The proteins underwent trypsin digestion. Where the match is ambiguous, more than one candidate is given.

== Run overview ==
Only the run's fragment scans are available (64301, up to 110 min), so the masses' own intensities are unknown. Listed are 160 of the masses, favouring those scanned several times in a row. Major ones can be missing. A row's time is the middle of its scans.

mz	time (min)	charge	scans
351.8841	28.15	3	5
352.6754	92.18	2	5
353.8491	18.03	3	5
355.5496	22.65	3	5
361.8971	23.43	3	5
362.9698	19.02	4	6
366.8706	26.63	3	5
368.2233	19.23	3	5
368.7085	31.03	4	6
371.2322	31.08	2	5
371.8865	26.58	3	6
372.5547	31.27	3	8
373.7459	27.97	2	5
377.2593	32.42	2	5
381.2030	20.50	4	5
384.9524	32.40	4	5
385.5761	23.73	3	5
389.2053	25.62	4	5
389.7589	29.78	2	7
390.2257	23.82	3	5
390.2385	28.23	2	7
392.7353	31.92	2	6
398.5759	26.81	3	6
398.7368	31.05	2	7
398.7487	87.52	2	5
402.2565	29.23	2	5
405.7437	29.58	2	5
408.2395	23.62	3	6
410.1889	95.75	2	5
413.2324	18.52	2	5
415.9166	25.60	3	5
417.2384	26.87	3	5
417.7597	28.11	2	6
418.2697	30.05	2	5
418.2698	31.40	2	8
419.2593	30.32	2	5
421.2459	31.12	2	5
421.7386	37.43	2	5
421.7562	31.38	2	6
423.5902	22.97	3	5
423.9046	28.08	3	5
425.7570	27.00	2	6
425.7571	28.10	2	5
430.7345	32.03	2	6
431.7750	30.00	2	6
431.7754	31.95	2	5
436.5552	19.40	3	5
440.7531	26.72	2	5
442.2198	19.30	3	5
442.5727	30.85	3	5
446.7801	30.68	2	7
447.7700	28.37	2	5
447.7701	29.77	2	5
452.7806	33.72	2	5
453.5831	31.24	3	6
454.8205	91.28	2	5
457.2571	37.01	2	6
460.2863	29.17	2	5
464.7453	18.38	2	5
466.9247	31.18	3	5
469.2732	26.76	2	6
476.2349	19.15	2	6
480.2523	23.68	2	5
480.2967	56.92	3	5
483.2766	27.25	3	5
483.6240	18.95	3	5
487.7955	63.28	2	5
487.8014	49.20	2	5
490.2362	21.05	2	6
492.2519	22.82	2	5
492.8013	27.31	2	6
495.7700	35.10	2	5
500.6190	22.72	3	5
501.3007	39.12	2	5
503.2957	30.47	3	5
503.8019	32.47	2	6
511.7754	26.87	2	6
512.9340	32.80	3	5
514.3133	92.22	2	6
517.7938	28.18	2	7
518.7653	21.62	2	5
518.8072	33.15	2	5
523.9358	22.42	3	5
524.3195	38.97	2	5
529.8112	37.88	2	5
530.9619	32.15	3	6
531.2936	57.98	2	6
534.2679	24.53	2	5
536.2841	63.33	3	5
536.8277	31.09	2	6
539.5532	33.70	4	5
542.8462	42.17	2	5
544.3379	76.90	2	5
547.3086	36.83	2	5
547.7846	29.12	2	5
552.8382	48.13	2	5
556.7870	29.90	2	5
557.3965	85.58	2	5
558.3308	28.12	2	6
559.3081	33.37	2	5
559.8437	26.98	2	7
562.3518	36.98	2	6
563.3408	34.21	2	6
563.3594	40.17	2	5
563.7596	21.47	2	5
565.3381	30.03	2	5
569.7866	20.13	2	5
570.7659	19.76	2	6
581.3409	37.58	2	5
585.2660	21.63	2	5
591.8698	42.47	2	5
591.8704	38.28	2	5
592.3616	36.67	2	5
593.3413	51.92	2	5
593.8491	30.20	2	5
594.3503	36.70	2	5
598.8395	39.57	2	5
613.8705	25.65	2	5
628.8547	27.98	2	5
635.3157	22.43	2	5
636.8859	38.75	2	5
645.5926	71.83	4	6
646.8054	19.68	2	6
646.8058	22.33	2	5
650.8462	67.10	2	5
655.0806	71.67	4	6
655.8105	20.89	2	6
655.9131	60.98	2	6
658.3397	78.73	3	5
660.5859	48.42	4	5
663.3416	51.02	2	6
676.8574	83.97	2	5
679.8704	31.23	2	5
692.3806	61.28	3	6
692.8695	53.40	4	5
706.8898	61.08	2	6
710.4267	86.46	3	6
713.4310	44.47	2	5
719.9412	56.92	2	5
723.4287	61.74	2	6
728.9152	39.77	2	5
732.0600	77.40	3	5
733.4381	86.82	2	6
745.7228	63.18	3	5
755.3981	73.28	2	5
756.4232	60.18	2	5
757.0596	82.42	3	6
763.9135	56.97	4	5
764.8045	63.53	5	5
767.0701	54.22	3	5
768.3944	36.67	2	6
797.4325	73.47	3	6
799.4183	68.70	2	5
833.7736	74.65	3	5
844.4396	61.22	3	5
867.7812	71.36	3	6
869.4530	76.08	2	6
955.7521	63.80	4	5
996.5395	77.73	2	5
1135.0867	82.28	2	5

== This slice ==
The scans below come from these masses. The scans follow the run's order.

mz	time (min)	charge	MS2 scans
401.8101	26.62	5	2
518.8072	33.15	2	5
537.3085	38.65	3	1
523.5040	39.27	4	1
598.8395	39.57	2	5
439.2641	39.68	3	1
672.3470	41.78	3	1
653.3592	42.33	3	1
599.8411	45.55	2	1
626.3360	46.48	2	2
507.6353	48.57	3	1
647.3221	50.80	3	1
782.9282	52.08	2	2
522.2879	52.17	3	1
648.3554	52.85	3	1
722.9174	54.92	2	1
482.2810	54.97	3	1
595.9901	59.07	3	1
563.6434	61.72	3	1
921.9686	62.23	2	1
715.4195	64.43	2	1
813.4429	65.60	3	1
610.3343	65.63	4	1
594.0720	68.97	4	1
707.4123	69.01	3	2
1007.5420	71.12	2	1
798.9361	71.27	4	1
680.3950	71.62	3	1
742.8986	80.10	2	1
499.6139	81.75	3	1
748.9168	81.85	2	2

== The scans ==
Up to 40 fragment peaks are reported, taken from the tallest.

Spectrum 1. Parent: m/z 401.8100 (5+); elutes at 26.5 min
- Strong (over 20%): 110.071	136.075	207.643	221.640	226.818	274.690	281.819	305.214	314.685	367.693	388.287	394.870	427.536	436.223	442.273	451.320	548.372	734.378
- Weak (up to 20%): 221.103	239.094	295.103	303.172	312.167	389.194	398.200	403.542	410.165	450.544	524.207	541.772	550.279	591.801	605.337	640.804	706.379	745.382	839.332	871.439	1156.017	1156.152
Rank 1: (+304.21)-HYEHPNEDMPK(+304.21), probability 0.90
Matched peaks: y1 at 451.320; b1 at 442.273; y2 2+ at 274.690; H immonium at 110.071; cleaved tag at 305.214; b3 at 734.378; y2 at 548.372; b4 2+ at 436.223; b1 2+ at 221.640; Y immonium at 136.075; b3 2+ at 367.693; b6 2+ at 541.772; b2 at 605.337; b2 2+ at 303.172; a3 at 706.379; b4 at 871.439

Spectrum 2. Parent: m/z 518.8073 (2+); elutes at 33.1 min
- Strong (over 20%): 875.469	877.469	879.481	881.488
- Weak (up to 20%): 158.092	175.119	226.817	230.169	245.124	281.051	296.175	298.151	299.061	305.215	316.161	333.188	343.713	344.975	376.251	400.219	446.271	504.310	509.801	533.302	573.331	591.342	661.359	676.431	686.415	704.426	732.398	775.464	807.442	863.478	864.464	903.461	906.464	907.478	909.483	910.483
Rank 1: (+304.21)-AQSIASR, probability 0.50; or (+304.21)-AQSLASR, probability 0.50
These differ only by I and L, which have the same mass.
Matched peaks for the first candidate: b3 at 591.342; y1 at 175.119; b4 at 704.426; b5 at 775.464; prec-H2O 2+ at 509.801; b2 at 504.310; b1 at 376.251; y6 at 661.359; y2-NH3 at 245.124; b3-H2O at 573.331; y3-NH3 at 316.161; y5 at 533.302; y1-NH3 at 158.092; y4 at 446.271; a4 at 676.431; b4-H2O at 686.415; y3 at 333.188; cleaved tag at 305.215; int. QSIA at 400.219

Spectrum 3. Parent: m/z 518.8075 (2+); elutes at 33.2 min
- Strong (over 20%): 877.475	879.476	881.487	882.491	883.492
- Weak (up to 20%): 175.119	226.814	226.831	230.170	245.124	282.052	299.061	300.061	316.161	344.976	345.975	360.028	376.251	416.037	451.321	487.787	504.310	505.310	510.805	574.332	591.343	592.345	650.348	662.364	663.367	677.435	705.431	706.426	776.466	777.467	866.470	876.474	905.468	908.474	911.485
Rank 1: (+304.21)-AQSIASR, probability 0.45; or (+304.21)-AQSLASR, probability 0.45
These differ only by I and L, which have the same mass.
Matched peaks for the first candidate: y1 at 175.119; b3 at 591.343; y2-NH3 at 245.124; b1 at 376.251; b2 at 504.310; y3-NH3 at 316.161

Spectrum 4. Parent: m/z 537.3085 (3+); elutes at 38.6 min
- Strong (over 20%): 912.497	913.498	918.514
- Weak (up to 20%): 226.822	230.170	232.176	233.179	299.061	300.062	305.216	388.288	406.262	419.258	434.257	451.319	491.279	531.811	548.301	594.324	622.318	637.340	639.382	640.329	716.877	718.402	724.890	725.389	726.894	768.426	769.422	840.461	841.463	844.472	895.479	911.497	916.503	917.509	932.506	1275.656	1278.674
Rank 1: (+304.21)-NEIGVRPLHDR, probability 0.90
Matched peaks: b4 at 718.402; y5 at 637.340; y9 2+ at 531.811; b2 at 548.301; y8-NH3 at 932.506; cleaved tag at 305.216; b1 at 419.258

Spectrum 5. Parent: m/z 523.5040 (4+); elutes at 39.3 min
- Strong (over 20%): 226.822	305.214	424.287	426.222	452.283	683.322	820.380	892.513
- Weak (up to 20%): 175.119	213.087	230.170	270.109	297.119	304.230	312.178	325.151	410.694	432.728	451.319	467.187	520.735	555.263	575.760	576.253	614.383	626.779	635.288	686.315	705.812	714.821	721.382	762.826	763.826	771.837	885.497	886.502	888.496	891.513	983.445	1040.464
Rank 1: (+304.21)-FPN(+0.98)GTTQGYHQENHR, probability 0.90
Matched peaks: b1 at 452.283; a1 at 424.287; cleaved tag at 305.214; y5 at 683.322; y6 at 820.380; y3 at 426.222; y9-NH3 2+ at 576.253; y8 at 1040.464; y4 at 555.263; y10 2+ at 635.288; y8 2+ at 520.735; y1 at 175.119; y6 2+ at 410.694; int. PN(+0.98) at 213.087; y9-H2O 2+ at 575.760; y2 at 312.178; y13 2+ at 771.837; y12-NH3 2+ at 705.812; b4 at 721.382; int. PN(+0.98)G at 270.109; y13-H2O 2+ at 762.826; y7 at 983.445; y10-NH3 2+ at 626.779

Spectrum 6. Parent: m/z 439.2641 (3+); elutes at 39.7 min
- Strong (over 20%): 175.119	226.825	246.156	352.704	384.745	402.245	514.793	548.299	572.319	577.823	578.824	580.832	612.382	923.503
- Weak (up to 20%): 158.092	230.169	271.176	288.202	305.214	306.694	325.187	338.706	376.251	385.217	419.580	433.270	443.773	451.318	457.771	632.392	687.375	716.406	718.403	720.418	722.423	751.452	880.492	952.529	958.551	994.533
Rank 1: (+304.21)-AGDRPINLR, probability 0.99
Matched peaks: y5 at 612.382; y6 2+ at 384.745; y1 at 175.119; y8-NH3 at 923.503; b4 2+ at 352.704; b7 2+ at 514.793; y3 at 402.245; b3 at 548.299; b4-NH3 at 687.375; y1-NH3 at 158.092; b2 at 433.270; b6 2+ at 457.771; b1 at 376.251; y5 2+ at 306.694; y6-NH3 at 751.452; y3-NH3 at 385.217; int. PIN at 325.187; cleaved tag at 305.214; y2-NH3 at 271.176; y2 at 288.202

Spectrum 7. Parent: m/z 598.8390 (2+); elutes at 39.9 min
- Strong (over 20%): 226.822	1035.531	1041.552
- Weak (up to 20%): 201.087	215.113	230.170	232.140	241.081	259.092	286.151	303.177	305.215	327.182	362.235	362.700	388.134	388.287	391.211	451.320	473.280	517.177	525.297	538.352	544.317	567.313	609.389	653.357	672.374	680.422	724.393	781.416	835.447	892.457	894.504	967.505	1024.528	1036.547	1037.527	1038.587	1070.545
Rank 1: (+304.21)-GYQAGIAGR, probability 0.90
Matched peaks: b5 at 781.416; b3 at 653.357; b6 at 894.504; b2 at 525.297; y6 at 544.317; cleaved tag at 305.215; y5 at 473.280; b1 at 362.235; y8 at 835.447; b4 at 724.393; y3-NH3 at 286.151; y2 at 232.140; y2-NH3 at 215.113; y3 at 303.177; y7 at 672.374

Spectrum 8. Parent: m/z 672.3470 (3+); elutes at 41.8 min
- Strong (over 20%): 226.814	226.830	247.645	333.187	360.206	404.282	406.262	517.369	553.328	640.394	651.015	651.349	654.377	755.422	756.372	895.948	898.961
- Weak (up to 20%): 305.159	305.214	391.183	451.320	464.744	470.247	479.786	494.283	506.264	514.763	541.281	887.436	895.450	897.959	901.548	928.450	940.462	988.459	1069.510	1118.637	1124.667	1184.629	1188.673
Rank 1: (+304.21)-VIQQQGVSM(+15.99)DDYRR, probability 0.90
Matched peaks: prec-CH4SO 3+ isotope at 651.349; prec-CH4SO 3+ at 651.015; b1 at 404.282; b2 at 517.369; y3 2+ at 247.645; cleaved tag at 305.214; y4 2+ at 305.159; y3 at 494.283; b5 at 901.548
Probable co-eluting peptide: (+304.21)-TFTTQETM(+15.99)TNAHSAR, charge 3, m/z 672.66; its peaks: y3 at 333.187; y4 at 470.247; y5 at 541.281; b2 at 553.328; b3 at 654.377; b4 at 755.422; y7 at 756.372

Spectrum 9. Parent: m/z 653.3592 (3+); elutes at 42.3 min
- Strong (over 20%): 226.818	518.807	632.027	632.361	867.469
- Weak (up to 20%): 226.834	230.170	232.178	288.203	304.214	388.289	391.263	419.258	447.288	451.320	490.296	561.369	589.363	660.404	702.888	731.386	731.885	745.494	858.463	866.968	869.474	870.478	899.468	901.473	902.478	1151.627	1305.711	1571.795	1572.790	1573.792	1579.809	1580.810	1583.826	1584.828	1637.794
Rank 1: (+304.21)-NAVAM(+15.99)DSLNDRK(+304.21), probability 0.99
Matched peaks: prec-CH4SO 3+ at 632.027; y6 2+ at 518.807; b6-CH4SO at 858.463; b3 at 589.363; b2 at 490.296; y2 2+ at 304.214; a3 at 561.369; b1 at 419.258; b4 at 660.404; y1 at 451.320; y9-CH4SO at 1305.711; a1 at 391.263; y7 at 1151.627

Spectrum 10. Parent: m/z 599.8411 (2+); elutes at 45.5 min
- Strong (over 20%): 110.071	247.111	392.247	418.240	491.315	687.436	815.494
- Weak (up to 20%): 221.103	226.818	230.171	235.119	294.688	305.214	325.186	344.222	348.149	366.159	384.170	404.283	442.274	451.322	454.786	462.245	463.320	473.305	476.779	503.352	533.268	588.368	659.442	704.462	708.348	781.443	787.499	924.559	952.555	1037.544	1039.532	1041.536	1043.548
Rank 1: (+304.21)-VVYDSVGR, probability 0.90
Matched peaks: y4 at 418.240; b4 at 781.443; cleaved tag at 305.214; y5 at 533.268; b1 at 404.283; b2 at 503.352

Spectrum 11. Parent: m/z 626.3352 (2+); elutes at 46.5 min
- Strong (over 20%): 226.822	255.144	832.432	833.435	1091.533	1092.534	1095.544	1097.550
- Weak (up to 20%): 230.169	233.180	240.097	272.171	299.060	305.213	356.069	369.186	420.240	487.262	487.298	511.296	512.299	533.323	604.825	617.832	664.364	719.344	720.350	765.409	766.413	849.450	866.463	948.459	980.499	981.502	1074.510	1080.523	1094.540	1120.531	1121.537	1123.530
Rank 1: (+304.21)-DLMTTNPR, probability 0.99
Matched peaks: y7 at 832.432; y2-NH3 at 255.144; b1 at 420.240; y2 at 272.171; b3 at 664.364; b2 at 533.323; y3-NH3 at 369.186; b4 at 765.409; b6 at 980.499; y6 at 719.344; b5 at 866.463; y4 at 487.262; cleaved tag at 305.213

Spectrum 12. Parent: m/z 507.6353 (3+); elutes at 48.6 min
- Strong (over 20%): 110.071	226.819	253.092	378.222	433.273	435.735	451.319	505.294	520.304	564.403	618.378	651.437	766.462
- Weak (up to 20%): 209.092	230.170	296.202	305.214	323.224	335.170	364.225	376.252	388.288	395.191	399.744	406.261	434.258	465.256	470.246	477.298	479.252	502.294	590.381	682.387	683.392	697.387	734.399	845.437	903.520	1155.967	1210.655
Rank 1: (+304.21)-EALHDSLK(+304.21), probability 0.99
Matched peaks: b3 at 618.378; H immonium at 110.071; b2 at 505.294; y1 at 451.319; b5 2+ at 435.735; y4 at 766.462; y3 at 651.437; b4 2+ at 378.222; y2 at 564.403; int. HD at 253.092; b6 2+ at 479.252; b1 at 434.258; cleaved tag at 305.214; a3 at 590.381; a2 at 477.298; b6-H2O 2+ at 470.246; a1 at 406.261; y5 at 903.520

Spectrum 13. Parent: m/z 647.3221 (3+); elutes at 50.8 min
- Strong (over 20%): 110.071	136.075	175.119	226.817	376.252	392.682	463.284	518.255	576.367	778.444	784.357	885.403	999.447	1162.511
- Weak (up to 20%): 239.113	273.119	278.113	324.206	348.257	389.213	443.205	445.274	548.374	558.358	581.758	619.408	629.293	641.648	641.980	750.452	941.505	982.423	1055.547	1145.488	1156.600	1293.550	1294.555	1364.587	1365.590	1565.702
Rank 1: (+304.21)-ASLAMYNTHEEVDR, probability 0.50; or (+304.21)-ASIAMYNTHEEVDR, probability 0.50
These differ only by I and L, which have the same mass.
Matched peaks for the first candidate: b5 at 778.444; b3 at 576.367; Y immonium at 136.075; y6 at 784.357; b2 at 463.284; y1 at 175.119; y8 at 999.447; y4 at 518.255; y6 2+ at 392.682; y7 at 885.403; y9 at 1162.511; H immonium at 110.071; b1 at 376.252; y3 at 389.213; y11 isotope at 1365.590; b6 at 941.505; y10 isotope at 1294.555; y8-NH3 at 982.423; y11 at 1364.587; a3 at 548.374; y7 2+ at 443.205; y10 at 1293.550; b7 at 1055.547; a5 at 750.452; y5-H2O at 629.293; int. TH at 239.113; b2-H2O at 445.274; b3-H2O at 558.358; int. YN at 278.113; y9 2+ at 581.758; prec-NH3 3+ at 641.648; y9-NH3 at 1145.488; b8 at 1156.600; y2-NH3 at 273.119; a1 at 348.257

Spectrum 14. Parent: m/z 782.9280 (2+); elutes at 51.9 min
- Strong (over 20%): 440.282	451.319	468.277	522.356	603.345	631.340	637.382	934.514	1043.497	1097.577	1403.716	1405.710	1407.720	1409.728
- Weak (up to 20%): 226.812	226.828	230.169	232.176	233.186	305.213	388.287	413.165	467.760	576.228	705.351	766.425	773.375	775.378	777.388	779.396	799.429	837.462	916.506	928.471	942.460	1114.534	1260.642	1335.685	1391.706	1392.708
Rank 1: (+304.21)-YYPAEDAK(+304.21), probability 0.99
Matched peaks: b1 at 468.277; y6 at 934.514; b2 at 631.340; y2 at 522.356; y7 at 1097.577; b6 at 1043.497; a1 at 440.282; a2 at 603.345; y1 at 451.319; y3 at 637.382; cleaved tag at 305.213; y4 at 766.425; b5 at 928.471; b4 at 799.429; y5 at 837.462; b7 at 1114.534; y6 2+ at 467.760; int. PAED at 413.165; y6-H2O at 916.506

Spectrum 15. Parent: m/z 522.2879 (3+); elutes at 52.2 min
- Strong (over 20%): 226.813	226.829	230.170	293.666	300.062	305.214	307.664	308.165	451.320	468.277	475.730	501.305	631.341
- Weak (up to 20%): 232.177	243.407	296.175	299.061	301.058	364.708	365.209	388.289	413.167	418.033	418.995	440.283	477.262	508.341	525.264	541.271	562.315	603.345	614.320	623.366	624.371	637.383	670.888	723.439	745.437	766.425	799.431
Same neutral mass as scan 14, at another charge and at about the same time. Shared peaks include scan 14's b1, b2, b4, y1, y3 and y4.
Rank 1: (+304.21)-YYPAEDAK(+304.21), probability 0.99
Matched peaks: b2 at 631.341; y1 at 451.320; b1 at 468.277; cleaved tag at 305.214; y3 at 637.383; a2 at 603.345; b4 at 799.431; a1 at 440.283; int. PAED at 413.167; y4 at 766.425

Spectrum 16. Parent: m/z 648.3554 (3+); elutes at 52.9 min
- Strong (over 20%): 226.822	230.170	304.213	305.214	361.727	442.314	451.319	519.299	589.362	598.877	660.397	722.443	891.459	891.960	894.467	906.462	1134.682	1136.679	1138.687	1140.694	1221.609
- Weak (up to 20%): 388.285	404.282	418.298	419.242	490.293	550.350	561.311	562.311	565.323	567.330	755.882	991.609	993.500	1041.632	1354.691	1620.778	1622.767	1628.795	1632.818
Relative to scan 9, the neutral mass is about 15.01 Da lighter. Shared peaks include scan 9's b2, b3, b4, y1 and y2 2+.
Rank 1: (+304.21)-NAVAMDSLN(+0.98)DRK(+304.21), probability 0.99
Matched peaks: y3 2+ at 361.727; y1 at 451.319; y6 2+ at 519.299; b9 at 1221.609; b6 at 906.462; cleaved tag at 305.214; b3 at 589.362; b4 at 660.397; y2 2+ at 304.213; y3 at 722.443; b2 at 490.293; y4 2+ at 419.242; b7 at 993.500; y9 at 1354.691

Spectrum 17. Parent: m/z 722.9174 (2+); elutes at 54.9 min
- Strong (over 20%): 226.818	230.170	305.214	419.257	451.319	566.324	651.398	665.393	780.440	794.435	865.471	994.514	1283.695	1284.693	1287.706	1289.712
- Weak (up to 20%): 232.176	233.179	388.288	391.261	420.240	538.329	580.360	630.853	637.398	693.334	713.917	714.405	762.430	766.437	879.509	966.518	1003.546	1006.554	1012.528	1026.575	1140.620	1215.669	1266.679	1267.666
Rank 1: (+304.21)-NFVEAEK(+304.21), probability 0.99
Matched peaks: y1 at 451.319; b4 at 794.435; b3 at 665.393; b2 at 566.324; y3 at 651.398; b1 at 419.257; y4 at 780.440; b6 at 994.514; b5 at 865.471; cleaved tag at 305.214; y2 at 580.360; y5 at 879.509; y6 at 1026.575; a2 at 538.329; prec-NH3 2+ at 714.405; a3 at 637.398; y4-H2O at 762.430; prec-H2O 2+ at 713.917; a1 at 391.261; a4 at 766.437; a6 at 966.518

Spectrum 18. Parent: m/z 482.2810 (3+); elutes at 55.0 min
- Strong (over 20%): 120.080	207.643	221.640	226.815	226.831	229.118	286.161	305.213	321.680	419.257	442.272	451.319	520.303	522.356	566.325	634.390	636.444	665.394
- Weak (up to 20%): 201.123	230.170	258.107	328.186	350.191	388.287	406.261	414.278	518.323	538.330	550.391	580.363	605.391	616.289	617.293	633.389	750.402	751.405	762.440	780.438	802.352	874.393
Same neutral mass as scan 17, in a different charge state and at about the same time. Recurring here: that scan's b1, b2, b3, y1, y2 and y4.
Rank 1: (+304.21)-NFVEAEK(+304.21), probability 0.95
Matched peaks: y1 at 451.319; b2 at 566.325; b1 at 419.257; cleaved tag at 305.213; F immonium at 120.080; b3 at 665.394; a2 at 538.330; y4 at 780.438; y2 at 580.363; y3-H2O at 633.389

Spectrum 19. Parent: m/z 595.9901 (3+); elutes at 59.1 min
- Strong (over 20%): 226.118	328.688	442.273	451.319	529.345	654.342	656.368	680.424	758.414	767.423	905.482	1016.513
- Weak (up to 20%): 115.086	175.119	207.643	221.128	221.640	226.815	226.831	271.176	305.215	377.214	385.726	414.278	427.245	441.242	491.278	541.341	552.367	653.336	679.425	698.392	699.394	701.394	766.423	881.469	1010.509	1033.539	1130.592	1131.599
Rank 1: (+304.21)-HVDPQFGGDGALLR, probability 0.99
Matched peaks: b3 2+ at 328.688; b3 at 656.368; b1 at 442.273; y8 at 758.414; y9 at 905.482; y5 at 529.345; int. PQ at 226.118; y10-NH3 at 1016.513; a1 at 414.278; b5 2+ at 441.242; b2 at 541.341; b1 2+ at 221.640; y7 at 701.394; y11 isotope at 1131.599; y1 at 175.119; y11 at 1130.592; y10 at 1033.539; b4 2+ at 377.214; cleaved tag at 305.215; b2 2+ at 271.176

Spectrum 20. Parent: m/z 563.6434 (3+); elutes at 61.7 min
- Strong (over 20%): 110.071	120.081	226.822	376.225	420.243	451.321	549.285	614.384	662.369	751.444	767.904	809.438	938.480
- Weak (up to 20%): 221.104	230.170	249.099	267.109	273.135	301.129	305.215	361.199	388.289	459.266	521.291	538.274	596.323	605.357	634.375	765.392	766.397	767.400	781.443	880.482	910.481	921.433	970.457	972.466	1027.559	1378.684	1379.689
Rank 1: (+304.21)-DELFEHYK(+304.21), probability 0.99
Matched peaks: y2 at 614.384; y1 at 451.321; b3 at 662.369; H immonium at 110.071; b5 at 938.480; b2 at 549.285; b4 at 809.438; F immonium at 120.081; y3 at 751.444; y3 2+ at 376.225; b1 at 420.243; a4 at 781.443; a3 at 634.375; b6 2+ at 538.274; int. EH at 267.109; cleaved tag at 305.215; a2 at 521.291; a5 at 910.481; int. HY at 301.129; y4 at 880.482; int. HY-CO at 273.135; int. EH-H2O at 249.099; y5 at 1027.559

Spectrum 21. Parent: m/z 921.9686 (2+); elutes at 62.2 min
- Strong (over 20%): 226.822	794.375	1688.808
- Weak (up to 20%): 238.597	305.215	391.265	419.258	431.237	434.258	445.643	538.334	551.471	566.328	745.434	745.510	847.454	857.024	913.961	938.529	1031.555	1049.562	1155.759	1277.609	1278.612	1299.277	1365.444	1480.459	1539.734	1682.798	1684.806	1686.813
Rank 1: (+304.21)-NFPGTLDYAEQQR, probability 0.90
Matched peaks: y6 at 794.375; b2 at 566.328; b1 at 419.258; y11 at 1277.609; a2 at 538.334; b7 at 1049.562; cleaved tag at 305.215; y3 at 431.237; b7-H2O at 1031.555; a1 at 391.265

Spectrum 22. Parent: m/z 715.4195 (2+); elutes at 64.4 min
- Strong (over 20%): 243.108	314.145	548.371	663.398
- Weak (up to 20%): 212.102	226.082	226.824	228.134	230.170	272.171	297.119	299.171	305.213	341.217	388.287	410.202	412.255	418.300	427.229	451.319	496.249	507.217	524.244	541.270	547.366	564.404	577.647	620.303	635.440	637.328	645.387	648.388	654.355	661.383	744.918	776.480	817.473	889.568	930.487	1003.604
Rank 1: NQALNLIDPK(+304.21), probability 0.99
Matched peaks: y2 at 548.371; b3 at 314.145; b2 at 243.108; y3 at 663.398; y1 at 451.319; y4 at 776.480; b2-NH3 at 226.082; b5-NH3 at 524.244; b6 at 654.355; b3-NH3 at 297.119; b4 at 427.229; int. ALN at 299.171; y6 at 1003.604; int. LN at 228.134; y5 at 889.568; b6-NH3 at 637.328; int. LNL at 341.217; cleaved tag at 305.213; b5 at 541.270; b4-NH3 at 410.202; y3-H2O at 645.387; int. ALNL at 412.255

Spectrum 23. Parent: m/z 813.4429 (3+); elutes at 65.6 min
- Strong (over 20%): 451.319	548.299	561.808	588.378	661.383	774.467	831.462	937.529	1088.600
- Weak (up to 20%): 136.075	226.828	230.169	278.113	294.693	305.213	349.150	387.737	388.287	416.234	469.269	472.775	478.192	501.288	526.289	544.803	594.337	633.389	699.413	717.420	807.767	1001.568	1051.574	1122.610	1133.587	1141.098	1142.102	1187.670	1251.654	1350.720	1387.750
Rank 1: (+304.21)-GGEIIYNAEVSGLNEHK(+304.21), probability 0.99
Matched peaks: b5 at 774.467; b4 at 661.383; y1 at 451.319; y2 at 588.378; b3 at 548.299; y7 at 1088.600; b6 at 937.529; y4 at 831.462; Y immonium at 136.075; b9 at 1251.654; y7 2+ at 544.803; y6 at 1001.568; int. YN at 278.113; b7 at 1051.574; y6 2+ at 501.288; y3 at 717.420; y2 2+ at 294.693; y8 at 1187.670; b8 at 1122.610; y4 2+ at 416.234; y8 2+ at 594.337; cleaved tag at 305.213; b10 at 1350.720; a4 at 633.389; y5 2+ at 472.775; int. YNA at 349.150; prec-NH3 3+ at 807.767; int. YNAE at 478.192; y10 at 1387.750; y3-H2O at 699.413

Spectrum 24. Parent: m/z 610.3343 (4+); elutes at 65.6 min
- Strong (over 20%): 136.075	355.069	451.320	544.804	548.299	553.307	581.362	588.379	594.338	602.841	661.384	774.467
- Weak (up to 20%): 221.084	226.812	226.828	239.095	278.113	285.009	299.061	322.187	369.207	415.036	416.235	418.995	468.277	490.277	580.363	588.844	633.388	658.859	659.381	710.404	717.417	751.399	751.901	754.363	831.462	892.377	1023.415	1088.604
The same neutral mass as scan 23, at another charge and at about the same time. Shared peaks include scan 23's y1, y2, y3, y4, y4 2+, y7, y7 2+ and y8 2+.
Rank 1: (+304.21)-GGEIIYNAEVSGLNEHK(+304.21), probability 0.99
Matched peaks: b4 at 661.384; b3 at 548.299; y1 at 451.320; b5 at 774.467; Y immonium at 136.075; y7 2+ at 544.804; y2 at 588.379; y8 2+ at 594.338; y9 2+ at 658.859; int. YN at 278.113; a4 at 633.388; y4 at 831.462; y7 at 1088.604; y4 2+ at 416.235; y3 at 717.417; y11 2+ isotope at 751.901; y11 2+ at 751.399

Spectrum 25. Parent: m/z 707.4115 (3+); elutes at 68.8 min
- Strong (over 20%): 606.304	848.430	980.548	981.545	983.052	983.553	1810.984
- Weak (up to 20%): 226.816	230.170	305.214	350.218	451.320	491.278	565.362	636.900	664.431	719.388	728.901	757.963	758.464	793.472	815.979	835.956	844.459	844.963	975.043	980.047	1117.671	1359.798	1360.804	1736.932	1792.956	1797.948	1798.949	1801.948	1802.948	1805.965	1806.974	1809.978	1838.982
Rank 1: (+304.21)-GEDIEPLRLEVNK(+304.21), probability 0.99
Matched peaks: b3 at 606.304; b5 at 848.430; y10 2+ isotope at 758.464; y8 2+ at 636.900; y10 2+ at 757.963; y2 at 565.362; b4 at 719.388; y3 at 664.431; y1 at 451.320; cleaved tag at 305.214; b10 2+ at 728.901; y4 at 793.472; b2 at 491.278

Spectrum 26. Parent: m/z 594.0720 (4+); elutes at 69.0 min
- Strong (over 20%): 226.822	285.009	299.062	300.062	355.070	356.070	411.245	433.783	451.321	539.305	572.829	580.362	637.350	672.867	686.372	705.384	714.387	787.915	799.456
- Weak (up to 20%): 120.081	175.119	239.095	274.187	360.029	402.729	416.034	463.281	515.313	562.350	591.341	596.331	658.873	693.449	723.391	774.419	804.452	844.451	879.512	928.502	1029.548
Rank 1: (+304.21)-K(+304.21)EYDEATELFQHVR, probability 0.99
Matched peaks: b5 2+ at 637.350; y5 at 686.372; b4 2+ at 572.829; b6 2+ at 672.867; y4 at 539.305; y3 at 411.245; b7-H2O 2+ at 714.387; b8 2+ at 787.915; b2 2+ at 433.783; y6 at 799.456; y7 at 928.502; b7 2+ at 723.391; F immonium at 120.081; b9 2+ at 844.451; b3 2+ at 515.313; y1 at 175.119; y8 at 1029.548; y2 at 274.187

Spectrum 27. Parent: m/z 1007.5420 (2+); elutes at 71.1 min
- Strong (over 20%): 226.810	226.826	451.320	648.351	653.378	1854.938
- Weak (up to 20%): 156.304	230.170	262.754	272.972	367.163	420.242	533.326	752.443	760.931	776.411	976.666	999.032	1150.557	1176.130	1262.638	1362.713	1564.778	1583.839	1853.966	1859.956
Rank 1: (+304.21)-DLDQMNQLVSDK(+304.21), probability 0.99
Matched peaks: y3 at 653.378; y1 at 451.320; b3 at 648.351; y4 at 752.443; prec-NH3 2+ at 999.032; b4 at 776.411; b1 at 420.242; b8 at 1262.638; b2 at 533.326

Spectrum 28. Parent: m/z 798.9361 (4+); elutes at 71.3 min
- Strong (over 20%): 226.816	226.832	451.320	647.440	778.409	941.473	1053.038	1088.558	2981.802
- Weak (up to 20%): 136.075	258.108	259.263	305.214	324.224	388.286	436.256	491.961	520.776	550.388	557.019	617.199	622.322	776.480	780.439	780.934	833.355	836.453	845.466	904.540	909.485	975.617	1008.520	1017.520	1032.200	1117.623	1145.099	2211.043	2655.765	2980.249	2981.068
Rank 1: (+304.21)-MADVGYVSK(+304.21)EESEAAIQEPVK(+304.21), probability 0.99
Matched peaks: y3 at 647.440; y1 at 451.320; b5 at 778.409; b15 2+ at 1088.558; b14 2+ at 1053.038; b6 at 941.473; Y immonium at 136.075; y3 2+ at 324.224; b3 at 622.322; y2 at 550.388; b13 2+ at 1017.520; b11 2+ at 909.485; b9 2+ isotope at 780.934; y4 at 776.480; b9 2+ at 780.439; int. QE at 258.108; b16 2+ at 1145.099; y15-H2O 2+ at 1117.623; b13-H2O 2+ at 1008.520; y5 at 904.540; b1 at 436.256; cleaved tag at 305.214; b10-NH3 2+ at 836.453

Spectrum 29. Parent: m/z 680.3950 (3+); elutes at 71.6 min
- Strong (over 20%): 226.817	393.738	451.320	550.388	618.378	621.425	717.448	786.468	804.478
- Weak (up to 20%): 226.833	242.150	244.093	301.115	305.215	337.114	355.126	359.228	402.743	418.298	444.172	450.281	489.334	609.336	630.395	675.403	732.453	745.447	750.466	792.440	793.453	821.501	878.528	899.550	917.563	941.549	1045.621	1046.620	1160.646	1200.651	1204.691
Rank 1: no confident match

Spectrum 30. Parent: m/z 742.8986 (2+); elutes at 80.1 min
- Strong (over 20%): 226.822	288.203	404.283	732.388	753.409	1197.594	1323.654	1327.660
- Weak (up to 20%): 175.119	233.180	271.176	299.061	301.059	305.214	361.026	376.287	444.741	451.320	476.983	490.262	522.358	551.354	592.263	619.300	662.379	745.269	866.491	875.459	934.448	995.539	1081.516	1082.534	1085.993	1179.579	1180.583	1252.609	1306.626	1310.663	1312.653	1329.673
Rank 1: (+304.21)-VFSDIESDLR, probability 0.99
Matched peaks: y2 at 288.203; y6 at 732.388; b4 at 753.409; b8 at 1197.594; b1 at 404.283; y9 at 1081.516; y1 at 175.119; b5 at 866.491; y4 at 490.262; a1 at 376.287; cleaved tag at 305.214; b6 at 995.539; y2-NH3 at 271.176; b8-H2O isotope at 1180.583; b2 at 551.354; b8-H2O at 1179.579; y5 at 619.300; y8 at 934.448

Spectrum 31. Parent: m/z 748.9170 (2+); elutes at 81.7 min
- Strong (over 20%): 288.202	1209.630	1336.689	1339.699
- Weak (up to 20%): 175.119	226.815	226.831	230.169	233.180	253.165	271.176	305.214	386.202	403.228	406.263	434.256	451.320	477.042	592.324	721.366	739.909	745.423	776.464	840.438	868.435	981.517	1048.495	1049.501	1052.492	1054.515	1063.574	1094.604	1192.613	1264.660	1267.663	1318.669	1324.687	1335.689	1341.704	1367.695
Rank 1: (+304.21)-EGTEFLLDIR, probability 0.99
Matched peaks: y2 at 288.202; b8 at 1209.630; b5 at 868.435; b4 at 721.366; b6 at 981.517; y9 at 1063.574; y1 at 175.119; b1 at 434.256; y6 at 776.464; y2-NH3 at 271.176; b7 at 1094.604; a5 at 840.438; cleaved tag at 305.214; y3 at 403.228; y3-NH3 at 386.202; a1 at 406.263; b3 at 592.324; prec-H2O 2+ at 739.909

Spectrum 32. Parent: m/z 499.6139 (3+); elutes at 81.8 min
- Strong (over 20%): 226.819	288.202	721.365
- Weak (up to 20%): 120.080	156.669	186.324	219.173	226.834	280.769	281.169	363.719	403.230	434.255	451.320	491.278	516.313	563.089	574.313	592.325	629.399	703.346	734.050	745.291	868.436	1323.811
Same neutral mass as scan 31, at another charge and at about the same time. The peaks in common include scan 31's b1, b3, b4, b5, y2 and y3.
Rank 1: (+304.21)-EGTEFLLDIR, probability 0.99
Matched peaks: y2 at 288.202; b4 at 721.365; y4 at 516.313; F immonium at 120.080; y5 at 629.399; b5 at 868.436; b3-H2O at 574.313; b3 at 592.325; b2 at 491.278; b1 at 434.255; y3 at 403.230

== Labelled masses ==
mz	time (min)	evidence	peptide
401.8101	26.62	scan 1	(+304.21)-HYEHPNEDMPK(+304.21)
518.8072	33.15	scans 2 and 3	(+304.21)-AQSIASR (I or L uncertain)
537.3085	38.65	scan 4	(+304.21)-NEIGVRPLHDR
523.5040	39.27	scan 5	(+304.21)-FPN(+0.98)GTTQGYHQENHR
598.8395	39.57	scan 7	(+304.21)-GYQAGIAGR
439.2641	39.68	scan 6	(+304.21)-AGDRPINLR
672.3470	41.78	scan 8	(+304.21)-VIQQQGVSM(+15.99)DDYRR
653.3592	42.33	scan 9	(+304.21)-NAVAM(+15.99)DSLNDRK(+304.21)
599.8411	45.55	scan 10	(+304.21)-VVYDSVGR
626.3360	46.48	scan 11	(+304.21)-DLMTTNPR
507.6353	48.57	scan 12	(+304.21)-EALHDSLK(+304.21)
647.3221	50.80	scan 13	(+304.21)-ASLAMYNTHEEVDR (I or L uncertain)
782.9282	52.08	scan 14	(+304.21)-YYPAEDAK(+304.21)
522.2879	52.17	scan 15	(+304.21)-YYPAEDAK(+304.21)
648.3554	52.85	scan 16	(+304.21)-NAVAMDSLN(+0.98)DRK(+304.21)
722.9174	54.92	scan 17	(+304.21)-NFVEAEK(+304.21)
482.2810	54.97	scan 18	(+304.21)-NFVEAEK(+304.21)
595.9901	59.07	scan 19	(+304.21)-HVDPQFGGDGALLR
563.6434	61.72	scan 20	(+304.21)-DELFEHYK(+304.21)
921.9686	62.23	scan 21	(+304.21)-NFPGTLDYAEQQR
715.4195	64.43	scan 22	NQALNLIDPK(+304.21)
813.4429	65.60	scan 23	(+304.21)-GGEIIYNAEVSGLNEHK(+304.21)
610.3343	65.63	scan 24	(+304.21)-GGEIIYNAEVSGLNEHK(+304.21)
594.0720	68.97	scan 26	(+304.21)-K(+304.21)EYDEATELFQHVR
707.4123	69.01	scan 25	(+304.21)-GEDIEPLRLEVNK(+304.21)
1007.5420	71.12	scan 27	(+304.21)-DLDQMNQLVSDK(+304.21)
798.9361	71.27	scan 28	(+304.21)-MADVGYVSK(+304.21)EESEAAIQEPVK(+304.21)
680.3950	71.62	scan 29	unknown
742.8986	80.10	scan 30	(+304.21)-VFSDIESDLR
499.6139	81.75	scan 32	(+304.21)-EGTEFLLDIR
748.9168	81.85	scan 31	(+304.21)-EGTEFLLDIR